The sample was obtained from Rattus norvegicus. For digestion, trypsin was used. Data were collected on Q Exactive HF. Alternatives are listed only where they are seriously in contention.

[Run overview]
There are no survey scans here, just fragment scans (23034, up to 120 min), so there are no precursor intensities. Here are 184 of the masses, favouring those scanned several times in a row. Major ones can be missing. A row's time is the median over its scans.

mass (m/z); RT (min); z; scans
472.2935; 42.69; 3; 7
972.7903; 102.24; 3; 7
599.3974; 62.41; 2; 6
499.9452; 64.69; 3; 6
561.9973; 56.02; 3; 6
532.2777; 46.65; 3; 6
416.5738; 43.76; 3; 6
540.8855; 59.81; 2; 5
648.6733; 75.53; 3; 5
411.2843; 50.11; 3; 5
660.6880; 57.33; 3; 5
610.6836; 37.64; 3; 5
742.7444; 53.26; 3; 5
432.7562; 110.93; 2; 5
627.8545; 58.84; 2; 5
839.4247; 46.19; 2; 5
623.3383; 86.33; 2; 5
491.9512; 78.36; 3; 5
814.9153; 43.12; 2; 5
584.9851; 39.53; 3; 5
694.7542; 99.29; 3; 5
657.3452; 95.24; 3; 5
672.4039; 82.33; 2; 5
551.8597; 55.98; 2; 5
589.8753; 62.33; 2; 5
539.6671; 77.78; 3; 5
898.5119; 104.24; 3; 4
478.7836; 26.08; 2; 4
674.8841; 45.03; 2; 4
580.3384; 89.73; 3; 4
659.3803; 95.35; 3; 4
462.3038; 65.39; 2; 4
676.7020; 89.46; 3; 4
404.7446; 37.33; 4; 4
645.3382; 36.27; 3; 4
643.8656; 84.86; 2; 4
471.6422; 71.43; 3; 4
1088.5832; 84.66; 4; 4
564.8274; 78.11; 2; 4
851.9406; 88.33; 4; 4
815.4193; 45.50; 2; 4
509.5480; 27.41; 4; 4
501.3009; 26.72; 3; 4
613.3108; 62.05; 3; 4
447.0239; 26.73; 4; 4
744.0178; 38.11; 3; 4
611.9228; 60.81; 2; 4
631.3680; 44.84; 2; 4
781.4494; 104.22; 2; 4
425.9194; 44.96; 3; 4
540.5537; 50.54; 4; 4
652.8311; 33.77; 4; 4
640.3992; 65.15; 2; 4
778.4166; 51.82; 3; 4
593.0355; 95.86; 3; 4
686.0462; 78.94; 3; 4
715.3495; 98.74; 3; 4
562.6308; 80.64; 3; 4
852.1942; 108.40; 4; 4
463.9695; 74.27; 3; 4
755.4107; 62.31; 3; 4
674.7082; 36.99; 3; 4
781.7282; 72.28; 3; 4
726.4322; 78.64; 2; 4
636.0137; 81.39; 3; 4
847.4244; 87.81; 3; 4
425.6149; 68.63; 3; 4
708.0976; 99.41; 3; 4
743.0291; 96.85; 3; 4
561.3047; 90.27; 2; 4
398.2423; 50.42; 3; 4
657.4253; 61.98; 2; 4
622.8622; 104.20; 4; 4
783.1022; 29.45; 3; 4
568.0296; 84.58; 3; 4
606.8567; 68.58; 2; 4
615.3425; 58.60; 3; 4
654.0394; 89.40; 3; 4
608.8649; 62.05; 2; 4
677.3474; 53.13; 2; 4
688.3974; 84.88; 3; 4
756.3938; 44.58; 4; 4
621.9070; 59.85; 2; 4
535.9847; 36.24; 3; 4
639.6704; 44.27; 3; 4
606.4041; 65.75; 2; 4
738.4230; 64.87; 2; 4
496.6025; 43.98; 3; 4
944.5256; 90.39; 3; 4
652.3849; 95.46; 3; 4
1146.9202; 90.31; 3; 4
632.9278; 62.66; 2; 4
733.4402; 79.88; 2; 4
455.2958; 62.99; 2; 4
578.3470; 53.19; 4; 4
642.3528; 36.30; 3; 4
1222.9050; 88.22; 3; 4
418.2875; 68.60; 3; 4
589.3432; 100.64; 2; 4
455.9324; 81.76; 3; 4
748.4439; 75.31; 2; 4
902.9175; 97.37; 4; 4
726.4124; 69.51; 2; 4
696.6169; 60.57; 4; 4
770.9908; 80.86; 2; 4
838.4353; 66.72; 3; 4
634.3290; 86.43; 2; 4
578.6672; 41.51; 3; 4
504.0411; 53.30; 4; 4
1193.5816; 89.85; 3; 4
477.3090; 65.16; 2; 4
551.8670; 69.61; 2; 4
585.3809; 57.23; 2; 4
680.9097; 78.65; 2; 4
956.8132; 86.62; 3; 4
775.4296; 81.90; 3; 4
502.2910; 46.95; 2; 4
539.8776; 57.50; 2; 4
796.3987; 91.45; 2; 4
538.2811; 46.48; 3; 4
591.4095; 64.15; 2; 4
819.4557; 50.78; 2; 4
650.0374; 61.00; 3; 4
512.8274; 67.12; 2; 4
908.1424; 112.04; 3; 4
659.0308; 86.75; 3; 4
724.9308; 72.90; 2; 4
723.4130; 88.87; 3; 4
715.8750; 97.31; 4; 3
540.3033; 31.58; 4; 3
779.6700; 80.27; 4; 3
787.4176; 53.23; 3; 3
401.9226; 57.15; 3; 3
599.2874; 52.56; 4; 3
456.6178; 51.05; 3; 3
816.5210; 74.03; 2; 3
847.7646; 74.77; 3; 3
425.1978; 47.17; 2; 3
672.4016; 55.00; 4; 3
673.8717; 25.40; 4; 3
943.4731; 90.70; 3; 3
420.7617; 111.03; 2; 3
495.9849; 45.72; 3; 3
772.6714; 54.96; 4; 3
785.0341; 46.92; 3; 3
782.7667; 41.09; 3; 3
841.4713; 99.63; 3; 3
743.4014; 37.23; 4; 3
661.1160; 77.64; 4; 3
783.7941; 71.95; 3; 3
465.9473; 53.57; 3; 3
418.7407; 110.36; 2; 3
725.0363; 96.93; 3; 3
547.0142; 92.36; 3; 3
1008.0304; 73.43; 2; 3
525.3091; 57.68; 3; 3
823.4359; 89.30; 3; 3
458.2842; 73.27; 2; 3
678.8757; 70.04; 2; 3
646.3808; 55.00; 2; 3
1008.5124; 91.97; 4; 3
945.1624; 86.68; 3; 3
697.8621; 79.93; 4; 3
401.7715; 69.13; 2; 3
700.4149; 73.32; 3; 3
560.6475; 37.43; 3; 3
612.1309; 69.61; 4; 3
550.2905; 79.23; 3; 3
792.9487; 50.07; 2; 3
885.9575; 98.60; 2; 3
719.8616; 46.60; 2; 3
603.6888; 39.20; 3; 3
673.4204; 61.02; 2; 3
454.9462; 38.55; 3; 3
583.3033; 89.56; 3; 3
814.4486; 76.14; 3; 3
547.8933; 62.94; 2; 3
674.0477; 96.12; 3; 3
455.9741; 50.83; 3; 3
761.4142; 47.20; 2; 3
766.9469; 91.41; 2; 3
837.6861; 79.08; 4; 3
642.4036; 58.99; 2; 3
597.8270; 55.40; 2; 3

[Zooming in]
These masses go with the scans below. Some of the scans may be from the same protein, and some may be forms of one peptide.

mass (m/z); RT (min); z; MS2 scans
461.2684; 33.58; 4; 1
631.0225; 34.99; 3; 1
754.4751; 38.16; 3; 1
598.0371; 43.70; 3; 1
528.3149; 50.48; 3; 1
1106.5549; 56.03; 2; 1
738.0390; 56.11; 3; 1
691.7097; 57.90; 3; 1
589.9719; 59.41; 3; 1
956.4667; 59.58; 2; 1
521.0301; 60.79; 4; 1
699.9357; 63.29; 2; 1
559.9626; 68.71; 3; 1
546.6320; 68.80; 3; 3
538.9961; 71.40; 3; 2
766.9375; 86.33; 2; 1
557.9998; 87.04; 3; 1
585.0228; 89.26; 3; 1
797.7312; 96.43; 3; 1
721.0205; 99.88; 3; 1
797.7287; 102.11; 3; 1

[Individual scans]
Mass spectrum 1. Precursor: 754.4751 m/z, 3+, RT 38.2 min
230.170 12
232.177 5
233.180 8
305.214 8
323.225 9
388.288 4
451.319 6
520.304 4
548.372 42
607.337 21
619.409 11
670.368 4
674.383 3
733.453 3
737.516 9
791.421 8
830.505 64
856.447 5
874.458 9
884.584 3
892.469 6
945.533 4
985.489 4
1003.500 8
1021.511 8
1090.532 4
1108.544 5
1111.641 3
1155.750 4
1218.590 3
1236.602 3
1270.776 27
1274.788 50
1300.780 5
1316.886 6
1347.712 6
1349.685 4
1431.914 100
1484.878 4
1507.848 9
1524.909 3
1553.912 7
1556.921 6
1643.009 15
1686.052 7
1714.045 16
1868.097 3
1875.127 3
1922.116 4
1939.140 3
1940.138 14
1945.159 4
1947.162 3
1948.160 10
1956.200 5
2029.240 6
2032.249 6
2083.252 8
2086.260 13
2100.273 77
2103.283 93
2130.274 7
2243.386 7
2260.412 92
Fragment annotation:
y1 +K[TMTpro] 451.32
y2 +P 548.37
y3 +A 619.41
y4 +N 733.45
y5 +P 830.51
y6 +D 945.53
y8 +FK[TMTpro] 1524.91
b1 +[TMTpro]-K[TMTpro] 737.52
b2 +F 884.58
b3 +K[TMTpro] 1316.89
b4 +D 1431.91
b6 +PN 1643.01
b7 +A 1714.05
a7 1686.05
cleaved tag 305.21
Leading candidate: [TMTpro]-K[TMTpro]FK[TMTpro]DPNAPK[TMTpro]
Estimated confidence: confident, 99%

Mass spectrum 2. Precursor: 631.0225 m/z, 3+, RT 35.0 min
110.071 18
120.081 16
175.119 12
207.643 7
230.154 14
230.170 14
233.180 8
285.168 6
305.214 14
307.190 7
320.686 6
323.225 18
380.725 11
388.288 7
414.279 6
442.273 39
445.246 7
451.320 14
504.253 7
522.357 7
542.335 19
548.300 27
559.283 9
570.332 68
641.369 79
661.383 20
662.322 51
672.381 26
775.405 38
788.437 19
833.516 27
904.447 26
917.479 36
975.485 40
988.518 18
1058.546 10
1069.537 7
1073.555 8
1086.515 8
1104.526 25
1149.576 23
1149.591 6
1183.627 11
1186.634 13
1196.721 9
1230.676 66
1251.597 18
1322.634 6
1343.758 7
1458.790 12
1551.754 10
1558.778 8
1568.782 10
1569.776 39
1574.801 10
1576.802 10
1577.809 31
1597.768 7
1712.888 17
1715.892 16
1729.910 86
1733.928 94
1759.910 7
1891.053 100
Fragment annotation:
y1 +R 175.12
y4 +EK[TMTpro]P 833.52
y8 1230.68
y9 +L 1343.76
y9^2 672.38
y10 +D 1458.79
b2 +[TMTpro]-QD 548.30
b3 +L 661.38
b7 1058.55
precursor 1891.05
cleaved tag 305.21
Leading candidate: [TMTpro]-QDLPNADEK[TMTpro]PR
Estimated confidence: fairly confident, 90%
Likely co-fragmented peptide: [TMTpro]-HQAFEAELSANQSR, charge 3, m/z 631.32; its peaks: y4 504.25, b2 570.33, b3 641.37, y6 662.32, y7 775.41, b4 788.44, y8 904.45, b5 917.48, y9 975.49, b6 988.52, y10 1104.53, y11 1251.60, y12 1322.63

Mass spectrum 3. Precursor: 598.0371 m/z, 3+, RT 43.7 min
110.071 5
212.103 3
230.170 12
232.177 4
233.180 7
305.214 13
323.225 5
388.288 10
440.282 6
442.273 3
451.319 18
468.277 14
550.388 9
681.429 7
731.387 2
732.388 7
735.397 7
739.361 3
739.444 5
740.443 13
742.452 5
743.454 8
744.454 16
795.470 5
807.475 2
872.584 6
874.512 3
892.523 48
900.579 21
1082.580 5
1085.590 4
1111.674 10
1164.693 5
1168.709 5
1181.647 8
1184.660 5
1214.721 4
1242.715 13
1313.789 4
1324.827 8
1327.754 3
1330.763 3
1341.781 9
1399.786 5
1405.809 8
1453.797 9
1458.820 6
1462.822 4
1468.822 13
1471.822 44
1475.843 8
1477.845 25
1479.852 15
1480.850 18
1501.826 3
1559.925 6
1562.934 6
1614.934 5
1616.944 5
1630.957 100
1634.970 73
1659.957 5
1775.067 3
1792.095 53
Fragment annotation:
y1 +K[TMTpro] 451.32
y2 +V 550.39
y3 +M 681.43
y4 +N 795.47
y5 +P 892.52
y6 +K[TMTpro] 1324.83
b1 +[TMTpro]-Y 468.28
b2 +K[TMTpro] 900.58
b4 +PN 1111.67
b5 +M 1242.72
b6 +V 1341.78
a1 440.28
a2 872.58
a5 1214.72
a6 1313.79
precursor 1792.10
cleaved tag 305.21
Leading candidate: [TMTpro]-YK[TMTpro]PNMVK[TMTpro]
Estimated confidence: confident, 99%

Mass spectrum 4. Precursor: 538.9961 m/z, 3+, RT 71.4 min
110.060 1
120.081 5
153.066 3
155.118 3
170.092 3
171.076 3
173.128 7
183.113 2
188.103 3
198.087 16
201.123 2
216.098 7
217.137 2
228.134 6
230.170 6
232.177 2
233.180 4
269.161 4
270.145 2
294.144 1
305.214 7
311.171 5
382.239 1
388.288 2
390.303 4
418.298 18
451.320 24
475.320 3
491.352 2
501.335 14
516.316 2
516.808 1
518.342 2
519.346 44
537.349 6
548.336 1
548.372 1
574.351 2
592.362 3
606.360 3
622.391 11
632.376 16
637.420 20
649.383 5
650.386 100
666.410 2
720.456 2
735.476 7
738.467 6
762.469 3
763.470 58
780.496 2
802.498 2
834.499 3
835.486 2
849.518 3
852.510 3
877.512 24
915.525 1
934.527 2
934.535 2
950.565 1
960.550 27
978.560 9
Fragment annotation:
y1 +K[TMTpro] 451.32
y3 +VS 637.42
y4 +T 738.47
y5 +N 852.51
b1 +[TMTpro]-L 418.30
b2 +T 519.35
b3 +M 650.39
b4 +L 763.47
b5 +N 877.51
b6 +T 978.56
y4-H2O 720.46
y5-H2O 834.50
y5-NH3 835.49
b2-H2O 501.34
b3-H2O 632.38
b6-H2O 960.55
a1 390.30
a2 491.35
a3 622.39
a4 735.48
a5 849.52
a6 950.57
int TV-CO 173.13
int TV-H2O 183.11
int NT-CO 188.10
int NT-H2O 198.09
int TV 201.12
int NT 216.10
int LN 228.13
cleaved tag 305.21
Leading candidate: [TMTpro]-LTMLNTVSK[TMTpro]
Estimated confidence: confident, 99%

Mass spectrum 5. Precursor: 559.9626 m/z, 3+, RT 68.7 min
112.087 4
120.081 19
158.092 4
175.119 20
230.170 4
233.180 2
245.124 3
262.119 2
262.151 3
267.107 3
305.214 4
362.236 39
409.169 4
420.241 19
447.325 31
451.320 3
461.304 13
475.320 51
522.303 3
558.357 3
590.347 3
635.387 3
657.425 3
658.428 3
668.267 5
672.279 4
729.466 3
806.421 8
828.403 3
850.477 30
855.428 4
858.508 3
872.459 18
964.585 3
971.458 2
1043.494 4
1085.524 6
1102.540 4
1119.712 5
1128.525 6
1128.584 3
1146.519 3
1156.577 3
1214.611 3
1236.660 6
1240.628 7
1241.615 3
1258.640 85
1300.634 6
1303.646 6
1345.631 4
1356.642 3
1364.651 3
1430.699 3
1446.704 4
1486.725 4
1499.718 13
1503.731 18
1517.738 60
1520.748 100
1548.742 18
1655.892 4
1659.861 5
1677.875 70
Fragment annotation:
y1 +R 175.12
y2 +S 262.15
y4 +FI 522.30
y5 +I 635.39
y7 +SQ 850.48
y11 1258.64
b1 +[TMTpro]-D 420.24
b3 +LG 590.35
b5 +TD[Cation:Na] 828.40
b7 +SQ 1043.49
b8 +I 1156.58
b9 +F 1303.65
y1-NH3 158.09
y2-NH3 245.12
y10-NH3 1128.53
y11-H2O 1240.63
y11-NH3 1241.62
b11-NH3 1486.73
a8 1128.58
precursor 1677.88
int LGTD[Cation:Na] 409.17
imm(R-NH3) 112.09
imm(F) 120.08
cleaved tag 305.21
Leading candidate: [TMTpro]-DLGTDSQIFISR with a sodium ion in place of a proton (+21.982 Da) (unlocalised)
Estimated confidence: fairly confident, 90%

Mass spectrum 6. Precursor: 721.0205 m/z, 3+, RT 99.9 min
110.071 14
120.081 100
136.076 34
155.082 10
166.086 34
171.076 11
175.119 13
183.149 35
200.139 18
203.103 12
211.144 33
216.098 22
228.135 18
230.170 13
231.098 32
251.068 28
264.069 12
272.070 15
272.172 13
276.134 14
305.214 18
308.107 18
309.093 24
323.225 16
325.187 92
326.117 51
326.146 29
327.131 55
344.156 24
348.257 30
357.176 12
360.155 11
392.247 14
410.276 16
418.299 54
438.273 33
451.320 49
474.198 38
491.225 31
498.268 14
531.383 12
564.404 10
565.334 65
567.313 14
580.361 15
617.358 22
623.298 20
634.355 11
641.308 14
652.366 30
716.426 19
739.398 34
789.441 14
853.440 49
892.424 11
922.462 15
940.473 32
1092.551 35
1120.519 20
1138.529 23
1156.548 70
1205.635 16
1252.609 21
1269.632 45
Fragment annotation:
y1 +F 166.09
y2 +C[Carbamidomethyl] 326.12
y7 892.42
b1 +[TMTpro]-L 418.30
b2 +M[Oxidation] 565.33
b3 +S 652.37
b4 +S 739.40
b5 +N 853.44
b6 +S 940.47
b8 +TD 1156.55
b9 +L 1269.63
y2-H2O 308.11
b3-H2O 634.36
b5-CH4SO 789.44
b6-H2O 922.46
b8-CH4SO 1092.55
b8-H2O 1138.53
b9-CH4SO 1205.64
b9-NH3 1252.61
int PLN 325.19
int NIE 357.18
int LPLN 438.27
int PLNIE 567.31
imm(F) 120.08
cleaved tag 305.21
Leading candidate: [TMTpro]-LM[Oxidation]SSNSTDLPLNIEC[Carbamidomethyl]F
Estimated confidence: confident, 99%

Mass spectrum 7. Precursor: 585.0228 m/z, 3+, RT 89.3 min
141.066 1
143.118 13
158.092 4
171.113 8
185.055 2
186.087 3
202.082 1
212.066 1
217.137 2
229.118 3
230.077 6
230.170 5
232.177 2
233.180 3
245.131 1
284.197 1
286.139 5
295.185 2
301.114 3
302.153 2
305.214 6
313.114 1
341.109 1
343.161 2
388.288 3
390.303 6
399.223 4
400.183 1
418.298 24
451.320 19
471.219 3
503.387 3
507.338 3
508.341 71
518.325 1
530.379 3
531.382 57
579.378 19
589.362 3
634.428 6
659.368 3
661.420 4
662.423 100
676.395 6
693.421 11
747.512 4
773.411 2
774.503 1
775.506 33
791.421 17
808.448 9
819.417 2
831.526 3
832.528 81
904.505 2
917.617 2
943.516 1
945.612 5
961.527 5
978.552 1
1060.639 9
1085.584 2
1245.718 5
Fragment annotation:
y1 +K[TMTpro] 451.32
y2 +G 508.34
y3 +A 579.38
y4 +N 693.42
y5 +D 808.45
y7 +GL 978.55
b1 +[TMTpro]-L 418.30
b2 +L 531.38
b3 +M 662.42
b4 +L 775.51
b5 +G 832.53
b6 +L 945.61
b7 +D 1060.64
b9 +NA 1245.72
y4-NH3 676.40
y5-NH3 791.42
y6-NH3 904.51
y7-NH3 961.53
a1 390.30
a2 503.39
a3 634.43
a4 747.51
a6 917.62
int LG-CO 143.12
int NA-CO 158.09
int LG 171.11
int NA 186.09
int DN-CO 202.08
int LM-CO 217.14
int LD 229.12
int DN 230.08
int LM 245.13
int LGL 284.20
int GLD 286.14
int DNA 301.11
int MLG 302.15
int LDN 343.16
int LGLD 399.22
int GLDN 400.18
cleaved tag 305.21
Leading candidate: [TMTpro]-LLMLGLDNAGK[TMTpro]
Estimated confidence: confident, 99%

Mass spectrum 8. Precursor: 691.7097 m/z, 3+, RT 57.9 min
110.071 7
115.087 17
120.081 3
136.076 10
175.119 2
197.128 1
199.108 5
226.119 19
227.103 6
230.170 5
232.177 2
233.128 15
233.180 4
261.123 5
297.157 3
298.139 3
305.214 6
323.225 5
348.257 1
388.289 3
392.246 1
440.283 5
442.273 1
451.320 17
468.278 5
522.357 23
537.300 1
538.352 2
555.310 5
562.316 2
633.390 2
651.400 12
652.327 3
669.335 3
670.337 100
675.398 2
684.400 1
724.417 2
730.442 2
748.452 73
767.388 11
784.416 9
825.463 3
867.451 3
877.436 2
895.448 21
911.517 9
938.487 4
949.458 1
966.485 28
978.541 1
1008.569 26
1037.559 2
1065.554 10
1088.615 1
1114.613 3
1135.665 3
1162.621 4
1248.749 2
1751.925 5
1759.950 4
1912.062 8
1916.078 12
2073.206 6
Fragment annotation:
y1 +K[TMTpro] 451.32
y2 +A 522.36
y3 +E 651.40
y4 +P 748.45
y5 +Y 911.52
y6 +P 1008.57
b1 +[TMTpro]-Y 468.28
b2 +S 555.31
b3 +D 670.34
b4 +P 767.39
b5 +Q 895.45
b6 +A 966.49
b7 +V 1065.55
y3-H2O 633.39
y4-H2O 730.44
b2-H2O 537.30
b3-H2O 652.33
b5-H2O 877.44
b6-NH3 949.46
a1 440.28
a5 867.45
a6 938.49
a7 1037.56
int VP 197.13
int PE-CO 199.11
int PQ 226.12
int PE 227.10
int PY-CO 233.13
int PY 261.12
int PQA 297.16
int PEA 298.14
imm(Y) 136.08
cleaved tag 305.21
Leading candidate: [TMTpro]-YSDPQAVPYPEAK[TMTpro]
Estimated confidence: confident, 99%

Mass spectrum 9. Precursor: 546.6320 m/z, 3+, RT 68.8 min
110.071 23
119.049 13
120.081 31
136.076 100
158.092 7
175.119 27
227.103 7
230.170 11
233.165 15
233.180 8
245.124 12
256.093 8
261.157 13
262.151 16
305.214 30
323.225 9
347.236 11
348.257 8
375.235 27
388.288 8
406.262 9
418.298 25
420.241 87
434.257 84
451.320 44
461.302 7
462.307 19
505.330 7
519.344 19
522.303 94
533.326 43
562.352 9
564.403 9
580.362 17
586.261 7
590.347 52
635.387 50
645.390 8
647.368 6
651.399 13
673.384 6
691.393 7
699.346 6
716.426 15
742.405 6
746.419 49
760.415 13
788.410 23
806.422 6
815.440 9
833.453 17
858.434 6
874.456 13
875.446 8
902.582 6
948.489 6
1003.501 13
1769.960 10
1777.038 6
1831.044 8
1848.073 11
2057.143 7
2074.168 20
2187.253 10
Compared with scan 5, this peptide measures about 39.99 Da lighter. Shared peaks include that scan's b1, b3, y1, y2, y4 and y5. Shifted by that mass: scan 5's b7 to 1003.50.
Fragment annotation:
y1 +R 175.12
y2 +S 262.15
y3 +I 375.24
y4 +F 522.30
y5 +I 635.39
b1 +[TMTpro]-D 420.24
b2 +L 533.33
b3 +G 590.35
b4 +T 691.39
b5 +D 806.42
b6 +S[Dehydrated] 875.45
b7 +Q 1003.50
y1-NH3 158.09
y2-NH3 245.12
y6-NH3 746.42
y7-NH3 815.44
b4-H2O 673.38
b5-H2O 788.41
a2 505.33
a3 562.35
imm(F) 120.08
cleaved tag 305.21
Leading candidate: [TMTpro]-DLGTDS[Dehydrated]QIFISR
Estimated confidence: fairly confident, 85%
Alternative assignments: [TMTpro]-DLGTD[Dehydrated]SQIFISR [doubtful, 5%]

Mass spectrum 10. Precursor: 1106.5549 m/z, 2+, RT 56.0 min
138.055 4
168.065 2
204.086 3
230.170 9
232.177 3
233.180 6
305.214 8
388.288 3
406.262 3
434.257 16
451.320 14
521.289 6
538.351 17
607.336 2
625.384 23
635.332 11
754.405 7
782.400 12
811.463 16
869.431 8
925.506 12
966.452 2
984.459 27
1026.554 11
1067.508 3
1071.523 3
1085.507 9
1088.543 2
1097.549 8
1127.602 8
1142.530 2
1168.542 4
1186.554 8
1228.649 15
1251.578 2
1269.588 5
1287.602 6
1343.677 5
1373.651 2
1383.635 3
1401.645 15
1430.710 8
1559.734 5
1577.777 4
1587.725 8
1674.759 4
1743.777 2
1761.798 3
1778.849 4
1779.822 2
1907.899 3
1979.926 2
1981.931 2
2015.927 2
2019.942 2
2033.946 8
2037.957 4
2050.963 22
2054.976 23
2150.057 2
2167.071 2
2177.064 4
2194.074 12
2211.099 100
Fragment annotation:
y1 +K[TMTpro] 451.32
y2 +S 538.35
y3 +S 625.38
y4 +W 811.46
y5 +N 925.51
y6 +T 1026.55
y7 +T 1127.60
y8 +T 1228.65
y9 +D 1343.68
y10 +S 1430.71
y11 +F 1577.78
y13 +SN 1778.85
b1 +[TMTpro]-E 434.26
b2 +S 521.29
b3 +N 635.33
b4 +F 782.40
b5 +S 869.43
b6 +D 984.46
b7 +T 1085.51
b8 +T 1186.55
b9 +T 1287.60
b10 +N 1401.65
b11 +W 1587.73
b12 +S 1674.76
b13 +S 1761.80
b6-H2O 966.45
b8-H2O 1168.54
b9-H2O 1269.59
b10-H2O 1383.64
b13-H2O 1743.78
a1 406.26
a3 607.34
a4 754.41
a10 1373.65
a11 1559.73
precursor-H2O^2 1097.55
cleaved tag 305.21
Leading candidate: [TMTpro]-ESNFSDTTTNWSSK[TMTpro]
Estimated confidence: confident, 99%

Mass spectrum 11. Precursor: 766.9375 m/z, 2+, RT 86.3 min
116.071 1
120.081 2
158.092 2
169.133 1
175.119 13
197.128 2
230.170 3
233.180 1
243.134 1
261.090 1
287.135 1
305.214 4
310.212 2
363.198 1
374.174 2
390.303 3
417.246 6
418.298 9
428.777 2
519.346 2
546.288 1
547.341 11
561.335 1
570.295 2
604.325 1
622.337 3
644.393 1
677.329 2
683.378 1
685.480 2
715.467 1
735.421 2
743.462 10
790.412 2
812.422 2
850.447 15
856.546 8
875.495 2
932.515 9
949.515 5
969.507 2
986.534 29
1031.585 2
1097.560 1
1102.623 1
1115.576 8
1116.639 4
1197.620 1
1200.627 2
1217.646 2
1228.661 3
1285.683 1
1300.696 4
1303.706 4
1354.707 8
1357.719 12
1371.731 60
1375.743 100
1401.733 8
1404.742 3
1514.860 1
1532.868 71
Fragment annotation:
y1 +R 175.12
y3 +LE 417.25
y4 +E 546.29
y5 +M 677.33
y6 +I 790.41
y8 +PV 986.53
y9 +E 1115.58
b1 +[TMTpro]-L 418.30
b2 +E 547.34
b3 +P 644.39
b4 +V 743.46
b5 +I 856.55
b7 +ME 1116.64
y1-NH3 158.09
y2-NH3 287.14
y8-NH3 969.51
y9-H2O 1097.56
a1 390.30
a2 519.35
a4 715.47
precursor 1532.87
int PVI 310.21
int IME 374.17
int PVIME 570.30
int PVIMEL 683.38
cleaved tag 305.21
Leading candidate: [TMTpro]-LEPVIMELER
Estimated confidence: confident, 99%
Likely co-fragmented peptide: [TMTpro]-TESIDVMDAVGSNIVVSTR, charge 3, m/z 766.40; its peaks: y3 363.20, y5 561.34, b3 622.34, b4 735.42, b5 850.45, y8 875.50, y9 932.52, b6 949.52, y10 1031.59, y11 1102.62, y12 1217.65

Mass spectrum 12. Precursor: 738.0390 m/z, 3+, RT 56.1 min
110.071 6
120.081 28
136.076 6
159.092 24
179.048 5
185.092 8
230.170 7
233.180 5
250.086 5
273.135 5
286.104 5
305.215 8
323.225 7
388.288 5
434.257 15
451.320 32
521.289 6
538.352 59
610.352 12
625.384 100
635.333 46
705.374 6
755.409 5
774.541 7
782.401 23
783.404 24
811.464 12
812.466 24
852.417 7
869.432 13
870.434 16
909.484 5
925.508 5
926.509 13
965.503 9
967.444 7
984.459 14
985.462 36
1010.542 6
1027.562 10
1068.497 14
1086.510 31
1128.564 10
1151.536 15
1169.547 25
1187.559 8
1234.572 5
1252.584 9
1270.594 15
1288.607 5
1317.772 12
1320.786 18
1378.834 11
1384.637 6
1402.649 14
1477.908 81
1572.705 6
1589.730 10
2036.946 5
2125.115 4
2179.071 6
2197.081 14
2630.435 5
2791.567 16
Same neutral mass as scan 10, at another charge and at about the same time. Shared peaks include scan 10's b4, b5, b6, y1, y2, y3, y4 and y5.
Fragment annotation:
y1 +K[TMTpro] 451.32
y2 +S 538.35
y3 +S 625.38
y4 +W 811.46
y5 +N 925.51
b1 +[TMTpro]-E 434.26
b2 +S 521.29
b3 +N 635.33
b4 +F 782.40
b5 +S 869.43
b6 +D 984.46
imm(F) 120.08
imm(W) 159.09
cleaved tag 305.22
b4 iso1 783.40
Leading candidate: [TMTpro]-ESNFSDTTTNWSSK[TMTpro]
Estimated confidence: confident, 99%

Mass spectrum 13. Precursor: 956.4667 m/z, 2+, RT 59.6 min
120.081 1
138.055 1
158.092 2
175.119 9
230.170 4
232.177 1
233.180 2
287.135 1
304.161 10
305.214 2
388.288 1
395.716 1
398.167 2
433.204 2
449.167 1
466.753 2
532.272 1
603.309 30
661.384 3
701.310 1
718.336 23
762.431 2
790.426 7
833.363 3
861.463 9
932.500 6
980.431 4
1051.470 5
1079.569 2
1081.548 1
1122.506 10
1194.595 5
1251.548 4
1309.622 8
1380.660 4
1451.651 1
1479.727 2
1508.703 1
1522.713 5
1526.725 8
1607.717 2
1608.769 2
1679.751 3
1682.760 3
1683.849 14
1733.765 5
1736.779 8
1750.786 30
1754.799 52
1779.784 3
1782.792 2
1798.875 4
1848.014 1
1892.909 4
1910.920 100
Fragment annotation:
y1 +R 175.12
y2 +E 304.16
y3 +E 433.20
y4 +V 532.27
y5 +A 603.31
y6 +D 718.34
y7 +D 833.36
y8 +F 980.43
y9 +A 1051.47
y10 +A 1122.51
y11 +E 1251.55
y12 +K[TMTpro] 1683.85
y13 +D 1798.88
b3 +[Acetyl]-ADK[TMTpro] 661.38
b4 +E 790.43
b5 +A 861.46
b6 +A 932.50
b7 +F 1079.57
b8 +D 1194.60
b9 +D 1309.62
b10 +A 1380.66
b11 +V 1479.73
b12 +E 1608.77
y1-NH3 158.09
y2-NH3 287.14
y6-NH3 701.31
a4 762.43
int AFDD 449.17
imm(F) 120.08
cleaved tag 305.21
Leading candidate: [Acetyl]-ADK[TMTpro]EAAFDDAVEER
Estimated confidence: confident, 99%

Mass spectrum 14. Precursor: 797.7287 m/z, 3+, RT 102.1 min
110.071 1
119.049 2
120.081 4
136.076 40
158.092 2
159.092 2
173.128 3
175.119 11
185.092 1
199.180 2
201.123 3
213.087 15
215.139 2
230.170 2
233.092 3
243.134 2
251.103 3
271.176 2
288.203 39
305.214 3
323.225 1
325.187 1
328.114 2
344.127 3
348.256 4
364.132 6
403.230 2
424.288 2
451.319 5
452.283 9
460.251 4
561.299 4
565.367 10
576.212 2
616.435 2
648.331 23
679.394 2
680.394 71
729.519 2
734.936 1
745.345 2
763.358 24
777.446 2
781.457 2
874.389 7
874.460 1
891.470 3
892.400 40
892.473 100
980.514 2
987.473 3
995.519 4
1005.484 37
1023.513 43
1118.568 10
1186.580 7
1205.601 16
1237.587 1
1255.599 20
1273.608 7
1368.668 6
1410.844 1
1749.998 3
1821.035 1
Fragment annotation:
y1 +R 175.12
y2 +L 288.20
y3 +D 403.23
y4 +G 460.25
y5 +T 561.30
y6 +S 648.33
y7 +D 763.36
y8 +E 892.40
y9 +L 1005.48
y10 +L 1118.57
y11 +S 1205.60
y12 +Y 1368.67
b1 +[TMTpro]-F 452.28
b2 +L 565.37
b3 +D 680.39
b4 +P 777.45
b5 +D 892.47
b6 +M 1023.51
b7 +Y 1186.58
b8 +S 1273.61
y1-NH3 158.09
y2-NH3 271.18
y7-H2O 745.35
y8-H2O 874.39
y9-H2O 987.47
b5-H2O 874.46
b8-H2O 1255.60
a1 424.29
a6 995.52
int SL-CO 173.13
int DP-CO 185.09
int SL 201.12
int DP 213.09
int LE-CO 215.14
int YS-H2O 233.09
int LE 243.13
int YS 251.10
int DPD 328.11
int PDM 344.13
imm(F) 120.08
imm(Y) 136.08
cleaved tag 305.21
Leading candidate: [TMTpro]-FLDPDMYSLLEDSTGDLR
Estimated confidence: confident, 99%

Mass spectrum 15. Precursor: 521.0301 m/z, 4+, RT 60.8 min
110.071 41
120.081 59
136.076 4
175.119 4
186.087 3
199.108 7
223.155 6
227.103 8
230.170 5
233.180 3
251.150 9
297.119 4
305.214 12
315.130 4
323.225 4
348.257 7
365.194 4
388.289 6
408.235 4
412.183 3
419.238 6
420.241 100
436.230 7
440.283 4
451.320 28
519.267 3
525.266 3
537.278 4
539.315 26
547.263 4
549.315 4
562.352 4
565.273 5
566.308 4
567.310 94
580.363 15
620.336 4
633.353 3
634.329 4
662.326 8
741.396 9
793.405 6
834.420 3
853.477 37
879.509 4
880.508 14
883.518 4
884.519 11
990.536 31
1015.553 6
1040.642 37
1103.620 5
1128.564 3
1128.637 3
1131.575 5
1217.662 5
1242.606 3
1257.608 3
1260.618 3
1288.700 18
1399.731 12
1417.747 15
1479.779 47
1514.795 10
Fragment annotation:
y1 +K[TMTpro] 451.32
y2 +E 580.36
y4 +LC[Carbamidomethyl] 853.48
y5 +H 990.54
y6 +L 1103.62
y7 +N 1217.66
y8 +A 1288.70
y9 +E 1417.75
y10 +P 1514.80
b1 +[TMTpro]-D 420.24
b2 +F 567.31
b4 +PE 793.41
y2-H2O 562.35
y9-H2O 1399.73
a2 539.32
int AN 186.09
int PE-CO 199.11
int LH-CO 223.16
int PE 227.10
int LH 251.15
int EAN-H2O 297.12
int EAN 315.13
int NLH 365.19
int PEAN 412.18
int ANLH 436.23
int PEANL 525.27
int PEANLH 662.33
imm(H) 110.07
imm(F) 120.08
cleaved tag 305.21
Leading candidate: [TMTpro]-DFPEANLHLC[Carbamidomethyl]EK[TMTpro]
Estimated confidence: confident, 99%

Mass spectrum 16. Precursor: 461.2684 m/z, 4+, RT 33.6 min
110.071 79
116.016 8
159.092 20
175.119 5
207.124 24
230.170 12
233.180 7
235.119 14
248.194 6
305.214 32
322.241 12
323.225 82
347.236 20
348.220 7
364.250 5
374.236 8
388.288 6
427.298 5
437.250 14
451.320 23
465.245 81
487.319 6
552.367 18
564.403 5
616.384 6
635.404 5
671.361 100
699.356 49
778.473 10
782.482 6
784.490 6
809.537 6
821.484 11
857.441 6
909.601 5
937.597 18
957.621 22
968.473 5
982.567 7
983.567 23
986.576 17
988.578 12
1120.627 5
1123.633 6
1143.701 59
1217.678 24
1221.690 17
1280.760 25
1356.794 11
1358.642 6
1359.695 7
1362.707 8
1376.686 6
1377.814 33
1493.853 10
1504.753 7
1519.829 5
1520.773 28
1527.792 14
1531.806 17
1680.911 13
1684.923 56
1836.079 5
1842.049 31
Fragment annotation: nothing assigned
Leading candidate: no peptide assigned

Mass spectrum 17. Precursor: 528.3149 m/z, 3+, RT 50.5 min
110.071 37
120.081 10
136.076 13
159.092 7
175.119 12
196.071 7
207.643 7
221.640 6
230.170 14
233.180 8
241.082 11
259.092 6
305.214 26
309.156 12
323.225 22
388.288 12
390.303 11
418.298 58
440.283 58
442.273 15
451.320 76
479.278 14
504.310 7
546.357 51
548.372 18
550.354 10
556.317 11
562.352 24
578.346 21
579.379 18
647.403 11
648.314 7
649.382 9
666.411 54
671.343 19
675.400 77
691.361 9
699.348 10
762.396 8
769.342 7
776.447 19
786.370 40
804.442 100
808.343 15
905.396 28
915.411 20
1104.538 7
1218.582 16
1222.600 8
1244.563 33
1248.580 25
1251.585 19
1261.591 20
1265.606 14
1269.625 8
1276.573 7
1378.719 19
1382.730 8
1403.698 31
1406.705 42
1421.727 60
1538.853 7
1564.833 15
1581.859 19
Fragment annotation:
y1 +K[TMTpro] 451.32
y2 +Q 579.38
y3 +S 666.41
b1 +[TMTpro]-I 418.30
b2 +Q 546.36
b3 +E 675.40
b4 +E 804.44
y2-NH3 562.35
y3-NH3 649.38
a1 390.30
a3 647.40
a4 776.45
cleaved tag 305.21
Leading candidate: [TMTpro]-IQEEISQK[TMTpro]
Estimated confidence: confident, 99%

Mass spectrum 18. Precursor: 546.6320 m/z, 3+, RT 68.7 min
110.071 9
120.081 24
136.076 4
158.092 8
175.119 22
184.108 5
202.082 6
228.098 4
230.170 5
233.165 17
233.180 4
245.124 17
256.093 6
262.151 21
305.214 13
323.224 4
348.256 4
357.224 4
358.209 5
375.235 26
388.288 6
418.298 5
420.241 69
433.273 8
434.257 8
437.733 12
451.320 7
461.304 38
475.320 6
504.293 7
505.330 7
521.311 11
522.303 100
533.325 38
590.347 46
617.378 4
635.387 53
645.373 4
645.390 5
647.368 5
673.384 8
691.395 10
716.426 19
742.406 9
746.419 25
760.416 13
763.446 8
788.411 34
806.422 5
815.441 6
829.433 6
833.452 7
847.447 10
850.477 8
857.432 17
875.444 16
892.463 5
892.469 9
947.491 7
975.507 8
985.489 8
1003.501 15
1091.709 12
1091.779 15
Same precursor as scan 9 and at about the same time. A modification may sit on another residue here, which would move the fragments between the two sites. The peaks in common include that scan's b4, b6, b7, y1, y2, y3, y4 and y5.
Fragment annotation:
y1 +R 175.12
y2 +S 262.15
y3 +I 375.24
y4 +F 522.30
y5 +I 635.39
y6 +Q 763.45
y7 +S 850.48
y8 +D[Dehydrated] 947.49
b1 +[TMTpro]-D 420.24
b2 +L 533.33
b3 +G 590.35
b4 +T 691.40
b5 +D[Dehydrated] 788.41
b6 +S 875.44
b7 +Q 1003.50
y1-NH3 158.09
y2-NH3 245.12
y3-H2O 357.22
y3-NH3 358.21
y4-H2O 504.29
y5-H2O 617.38
y6-NH3 746.42
y7-NH3 833.45
b4-H2O 673.38
b6-H2O 857.43
b7-H2O 985.49
a2 505.33
a5 760.42
a6 847.45
a7 975.51
int GTD[Dehydrated] 256.09
imm(F) 120.08
cleaved tag 305.21
Leading candidate: [TMTpro]-DLGTD[Dehydrated]SQIFISR
Estimated confidence: tentative, 55%
Alternative assignments: [TMTpro]-DLGTDS[Dehydrated]QIFISR [doubtful, 30%]; anything else [doubtful, 15%]

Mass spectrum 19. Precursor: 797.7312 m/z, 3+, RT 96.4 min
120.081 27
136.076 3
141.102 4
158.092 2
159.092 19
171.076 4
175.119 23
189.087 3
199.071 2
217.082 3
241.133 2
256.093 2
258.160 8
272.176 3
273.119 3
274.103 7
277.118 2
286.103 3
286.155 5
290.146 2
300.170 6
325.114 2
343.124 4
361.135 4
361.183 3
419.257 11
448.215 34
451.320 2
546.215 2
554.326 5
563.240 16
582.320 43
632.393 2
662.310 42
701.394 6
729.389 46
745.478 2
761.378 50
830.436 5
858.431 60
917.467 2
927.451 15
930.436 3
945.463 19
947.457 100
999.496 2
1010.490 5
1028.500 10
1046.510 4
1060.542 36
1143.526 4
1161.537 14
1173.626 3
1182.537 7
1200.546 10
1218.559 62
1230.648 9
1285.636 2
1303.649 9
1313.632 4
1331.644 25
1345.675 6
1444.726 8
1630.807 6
Fragment annotation:
y1 +R 175.12
y2 +D 290.15
y3 +A 361.18
y4 +S 448.22
y5 +D 563.24
y6 +V 662.31
y7 +V 761.38
y8 +W 947.46
y9 +I 1060.54
y10 +L 1173.63
y11 +G 1230.65
y12 +D 1345.68
b1 +[TMTpro]-N 419.26
b2 +Y 582.32
b3 +F 729.39
b4 +E 858.43
b5 +S 945.46
b6 +T 1046.51
b7 +D 1161.54
b8 +G 1218.56
b9 +L 1331.64
b10 +I 1444.73
b11 +W 1630.81
y1-NH3 158.09
y2-NH3 273.12
y5-NH3 546.22
y8-NH3 930.44
b5-H2O 927.45
b6-H2O 1028.50
b7-H2O 1143.53
b8-H2O 1200.55
b9-H2O 1313.63
a2 554.33
a3 701.39
a4 830.44
a5 917.47
a9 1303.65
int ST-H2O 171.08
int ST 189.09
int ES-H2O 199.07
int ES 217.08
int TDG-H2O 256.09
int WV-CO 258.16
int IW-CO 272.18
int TDG 274.10
int FE 277.12
int WV 286.16
int IW 300.17
int STDG 361.14
imm(F) 120.08
imm(Y) 136.08
imm(W) 159.09
Leading candidate: [TMTpro]-NYFESTDGLIWVVDSADR
Estimated confidence: confident, 99%

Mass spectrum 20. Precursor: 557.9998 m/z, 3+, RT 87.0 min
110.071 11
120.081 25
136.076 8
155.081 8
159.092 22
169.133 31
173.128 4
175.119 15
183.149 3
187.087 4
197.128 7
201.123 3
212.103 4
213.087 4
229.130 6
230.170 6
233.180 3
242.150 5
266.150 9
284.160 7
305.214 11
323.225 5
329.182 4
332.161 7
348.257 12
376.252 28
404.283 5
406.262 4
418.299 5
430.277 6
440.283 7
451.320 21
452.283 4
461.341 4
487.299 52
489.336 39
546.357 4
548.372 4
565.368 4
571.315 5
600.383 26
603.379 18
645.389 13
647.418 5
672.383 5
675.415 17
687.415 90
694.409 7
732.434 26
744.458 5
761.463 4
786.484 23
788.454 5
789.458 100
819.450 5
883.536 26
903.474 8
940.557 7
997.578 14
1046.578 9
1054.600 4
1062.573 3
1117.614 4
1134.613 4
Fragment annotation:
y1 +R 175.12
y4 +AIA 430.28
y5 +G 487.30
y6 +L 600.38
y7 +S 687.42
y8 +V 786.48
y9 +P 883.54
y10 +G 940.56
y11 +G 997.58
b1 +[TMTpro]-A 376.25
b2 +L 489.34
b3 +W 675.42
b4 +G 732.43
b5 +G 789.46
y2-NH3 229.13
b8-H2O 1054.60
a1 348.26
a2 461.34
a3 647.42
a5 761.46
int GP 155.08
int PV-CO 169.13
int SL-CO 173.13
int PV 197.13
int SL 201.12
int GGP 212.10
int LGA 242.15
int PVS-H2O 266.15
int PVS 284.16
int SLGA 329.18
imm(W) 159.09
cleaved tag 305.21
Leading candidate: [TMTpro]-ALWGGPVSLGAIAR
Estimated confidence: confident, 99%

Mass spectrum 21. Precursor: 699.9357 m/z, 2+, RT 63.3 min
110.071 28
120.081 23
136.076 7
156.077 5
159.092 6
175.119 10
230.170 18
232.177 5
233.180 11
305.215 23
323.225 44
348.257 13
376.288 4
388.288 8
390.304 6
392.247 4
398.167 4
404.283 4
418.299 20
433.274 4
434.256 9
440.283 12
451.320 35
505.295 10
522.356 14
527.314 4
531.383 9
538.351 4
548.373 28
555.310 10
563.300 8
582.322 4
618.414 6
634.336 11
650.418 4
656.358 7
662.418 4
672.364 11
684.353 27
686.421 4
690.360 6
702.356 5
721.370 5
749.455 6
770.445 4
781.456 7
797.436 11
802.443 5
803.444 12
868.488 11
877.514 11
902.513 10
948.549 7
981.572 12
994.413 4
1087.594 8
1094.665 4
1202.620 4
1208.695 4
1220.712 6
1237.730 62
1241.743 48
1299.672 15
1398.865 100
Fragment annotation:
y1 +K[TMTpro] 451.32
y2 +A 522.36
y3 +Q 650.42
y4 +M 781.46
y5 +S 868.49
y6 +L 981.57
b1 +[TMTpro]-L 418.30
b2 +L 531.38
b3 +S 618.41
b4 +M 749.46
b5 +Q 877.51
b6 +A 948.55
a1 390.30
precursor 1398.87
cleaved tag 305.22
Leading candidate: [TMTpro]-LLSMQAK[TMTpro]
Estimated confidence: confident, 99%

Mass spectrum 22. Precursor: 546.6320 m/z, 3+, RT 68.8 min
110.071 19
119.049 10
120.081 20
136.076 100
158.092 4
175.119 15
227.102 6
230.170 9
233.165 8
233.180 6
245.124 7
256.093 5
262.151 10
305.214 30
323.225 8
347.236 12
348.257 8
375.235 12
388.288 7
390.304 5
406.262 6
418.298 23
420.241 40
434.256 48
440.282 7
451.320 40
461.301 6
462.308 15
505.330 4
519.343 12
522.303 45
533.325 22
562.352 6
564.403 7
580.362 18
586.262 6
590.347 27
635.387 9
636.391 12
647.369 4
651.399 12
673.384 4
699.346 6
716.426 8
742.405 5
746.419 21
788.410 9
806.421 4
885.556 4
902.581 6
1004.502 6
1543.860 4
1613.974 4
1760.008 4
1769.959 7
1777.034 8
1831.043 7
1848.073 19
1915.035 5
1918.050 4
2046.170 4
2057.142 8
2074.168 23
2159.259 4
Same precursor as scan 9 and at about the same time. Recurring here: scan 9's b2, b3, b5, y1, y2, y3, y4 and y5.
Fragment annotation:
y1 +R 175.12
y2 +S 262.15
y3 +I 375.24
y4 +F 522.30
y5 +I 635.39
b1 +[TMTpro]-D 420.24
b2 +L 533.33
b3 +G 590.35
b5 +TD 806.42
y1-NH3 158.09
y2-NH3 245.12
y6-NH3 746.42
b4-H2O 673.38
b5-H2O 788.41
a2 505.33
a3 562.35
imm(F) 120.08
cleaved tag 305.21
Leading candidate: [TMTpro]-DLGTDS[Dehydrated]QIFISR
Estimated confidence: tentative, 55%
Alternative assignments: [TMTpro]-DLGT[Dehydrated]DSQIFISR [doubtful, 20%]; [TMTpro]-DLGTD[Dehydrated]SQIFISR [doubtful, 10%]

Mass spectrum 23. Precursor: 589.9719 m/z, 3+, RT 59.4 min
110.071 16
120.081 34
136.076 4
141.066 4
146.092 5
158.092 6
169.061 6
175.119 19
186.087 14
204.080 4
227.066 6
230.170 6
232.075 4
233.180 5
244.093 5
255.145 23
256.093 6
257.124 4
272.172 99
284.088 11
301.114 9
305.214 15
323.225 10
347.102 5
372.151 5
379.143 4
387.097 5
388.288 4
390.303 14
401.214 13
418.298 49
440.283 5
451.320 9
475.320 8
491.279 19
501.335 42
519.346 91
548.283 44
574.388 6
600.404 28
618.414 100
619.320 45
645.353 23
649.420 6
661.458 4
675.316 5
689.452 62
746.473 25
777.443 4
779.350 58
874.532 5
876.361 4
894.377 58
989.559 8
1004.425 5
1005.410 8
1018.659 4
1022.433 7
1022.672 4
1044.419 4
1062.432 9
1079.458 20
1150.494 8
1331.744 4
Fragment annotation:
y1 +R 175.12
y2 +P 272.17
y3 +E 401.21
y4 +F 548.28
y5 +A 619.32
y6 +C[Carbamidomethyl] 779.35
y7 +D 894.38
y8 +Q 1022.43
y9 +G 1079.46
y10 +A 1150.49
b1 +[TMTpro]-I 418.30
b2 +T 519.35
b3 +V 618.41
b4 +A 689.45
b5 +G 746.47
b6 +Q 874.53
b7 +D 989.56
y1-NH3 158.09
y2-NH3 255.15
y7-H2O 876.36
y8-H2O 1004.43
y8-NH3 1005.41
y9-NH3 1062.43
b2-H2O 501.34
b3-H2O 600.40
a1 390.30
a4 661.46
int GQ 186.09
int C[Carbamidomethyl]A-CO 204.08
int C[Carbamidomethyl]A 232.08
int QD 244.09
int AGQ 257.12
int GQD 301.11
int DC[Carbamidomethyl]A 347.10
int AGQD 372.15
int C[Carbamidomethyl]AF 379.14
imm(F) 120.08
cleaved tag 305.21
Leading candidate: [TMTpro]-ITVAGQDC[Carbamidomethyl]AFEPR
Estimated confidence: confident, 99%

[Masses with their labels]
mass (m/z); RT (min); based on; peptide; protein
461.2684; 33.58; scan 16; unknown; -
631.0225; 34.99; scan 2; [TMTpro]-QDLPNADEK[TMTpro]PR; Hsph1
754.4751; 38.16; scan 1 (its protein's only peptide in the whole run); [TMTpro]-K[TMTpro]FK[TMTpro]DPNAPK[TMTpro]; Hmgb1 (rests on one peptide)
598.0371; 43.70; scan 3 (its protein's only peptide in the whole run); [TMTpro]-YK[TMTpro]PNMVK[TMTpro]; Prtfdc1 (rests on one peptide)
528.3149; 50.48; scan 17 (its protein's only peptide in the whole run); [TMTpro]-IQEEISQK[TMTpro]; Palmd (rests on one peptide)
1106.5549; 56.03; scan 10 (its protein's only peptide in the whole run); [TMTpro]-ESNFSDTTTNWSSK[TMTpro]; Lmbrd2 (rests on one peptide)
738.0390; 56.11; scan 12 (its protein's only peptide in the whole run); [TMTpro]-ESNFSDTTTNWSSK[TMTpro]; Lmbrd2 (rests on one peptide)
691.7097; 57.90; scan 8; [TMTpro]-YSDPQAVPYPEAK[TMTpro]; Hsph1
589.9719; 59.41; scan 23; [TMTpro]-ITVAGQDC[Carbamidomethyl]AFEPR; Plxnb2
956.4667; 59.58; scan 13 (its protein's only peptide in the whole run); [Acetyl]-ADK[TMTpro]EAAFDDAVEER; Rbbp7 (rests on one peptide)
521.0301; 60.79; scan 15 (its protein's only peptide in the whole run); [TMTpro]-DFPEANLHLC[Carbamidomethyl]EK[TMTpro]; Ldah (rests on one peptide)
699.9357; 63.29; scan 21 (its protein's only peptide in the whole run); [TMTpro]-LLSMQAK[TMTpro]; Baz1b (rests on one peptide)
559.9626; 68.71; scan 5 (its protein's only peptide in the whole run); [TMTpro]-DLGTDSQIFISR and a sodium ion in place of a proton (+21.982 Da), position not fixed by the fragments; Gdi2 (rests on one peptide)
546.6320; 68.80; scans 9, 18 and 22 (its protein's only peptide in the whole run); [TMTpro]-DLGTDS[Dehydrated]QIFISR (site uncertain); Gdi2 (rests on one peptide)
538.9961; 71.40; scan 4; [TMTpro]-LTMLNTVSK[TMTpro]; Sh3gl1
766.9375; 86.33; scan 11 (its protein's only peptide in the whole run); [TMTpro]-LEPVIMELER; Pfkfb2 (or a close relative) (rests on one peptide)
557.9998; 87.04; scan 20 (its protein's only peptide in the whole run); [TMTpro]-ALWGGPVSLGAIAR; Pcnx3 (rests on one peptide)
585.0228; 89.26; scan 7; [TMTpro]-LLMLGLDNAGK[TMTpro]; Arl2
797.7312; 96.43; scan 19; [TMTpro]-NYFESTDGLIWVVDSADR; Arl2
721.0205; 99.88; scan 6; [TMTpro]-LM[Oxidation]SSNSTDLPLNIEC[Carbamidomethyl]F; Hsph1
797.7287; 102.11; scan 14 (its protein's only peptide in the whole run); [TMTpro]-FLDPDMYSLLEDSTGDLR; Gpn3 (rests on one peptide)

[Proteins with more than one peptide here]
- Scans 2, 6 and 8: 3 peptides of Heat shock protein 105 kDa (Hsph1, Q66HA8). These scans cover residues 186-196, 276-291 and 446-458 of its 858 residues.
- Scans 7 and 19: 2 peptides of ADP-ribosylation factor-like protein 2 (Arl2, O08697). These scans cover residues 19-29 and 79-96 of its 184 residues.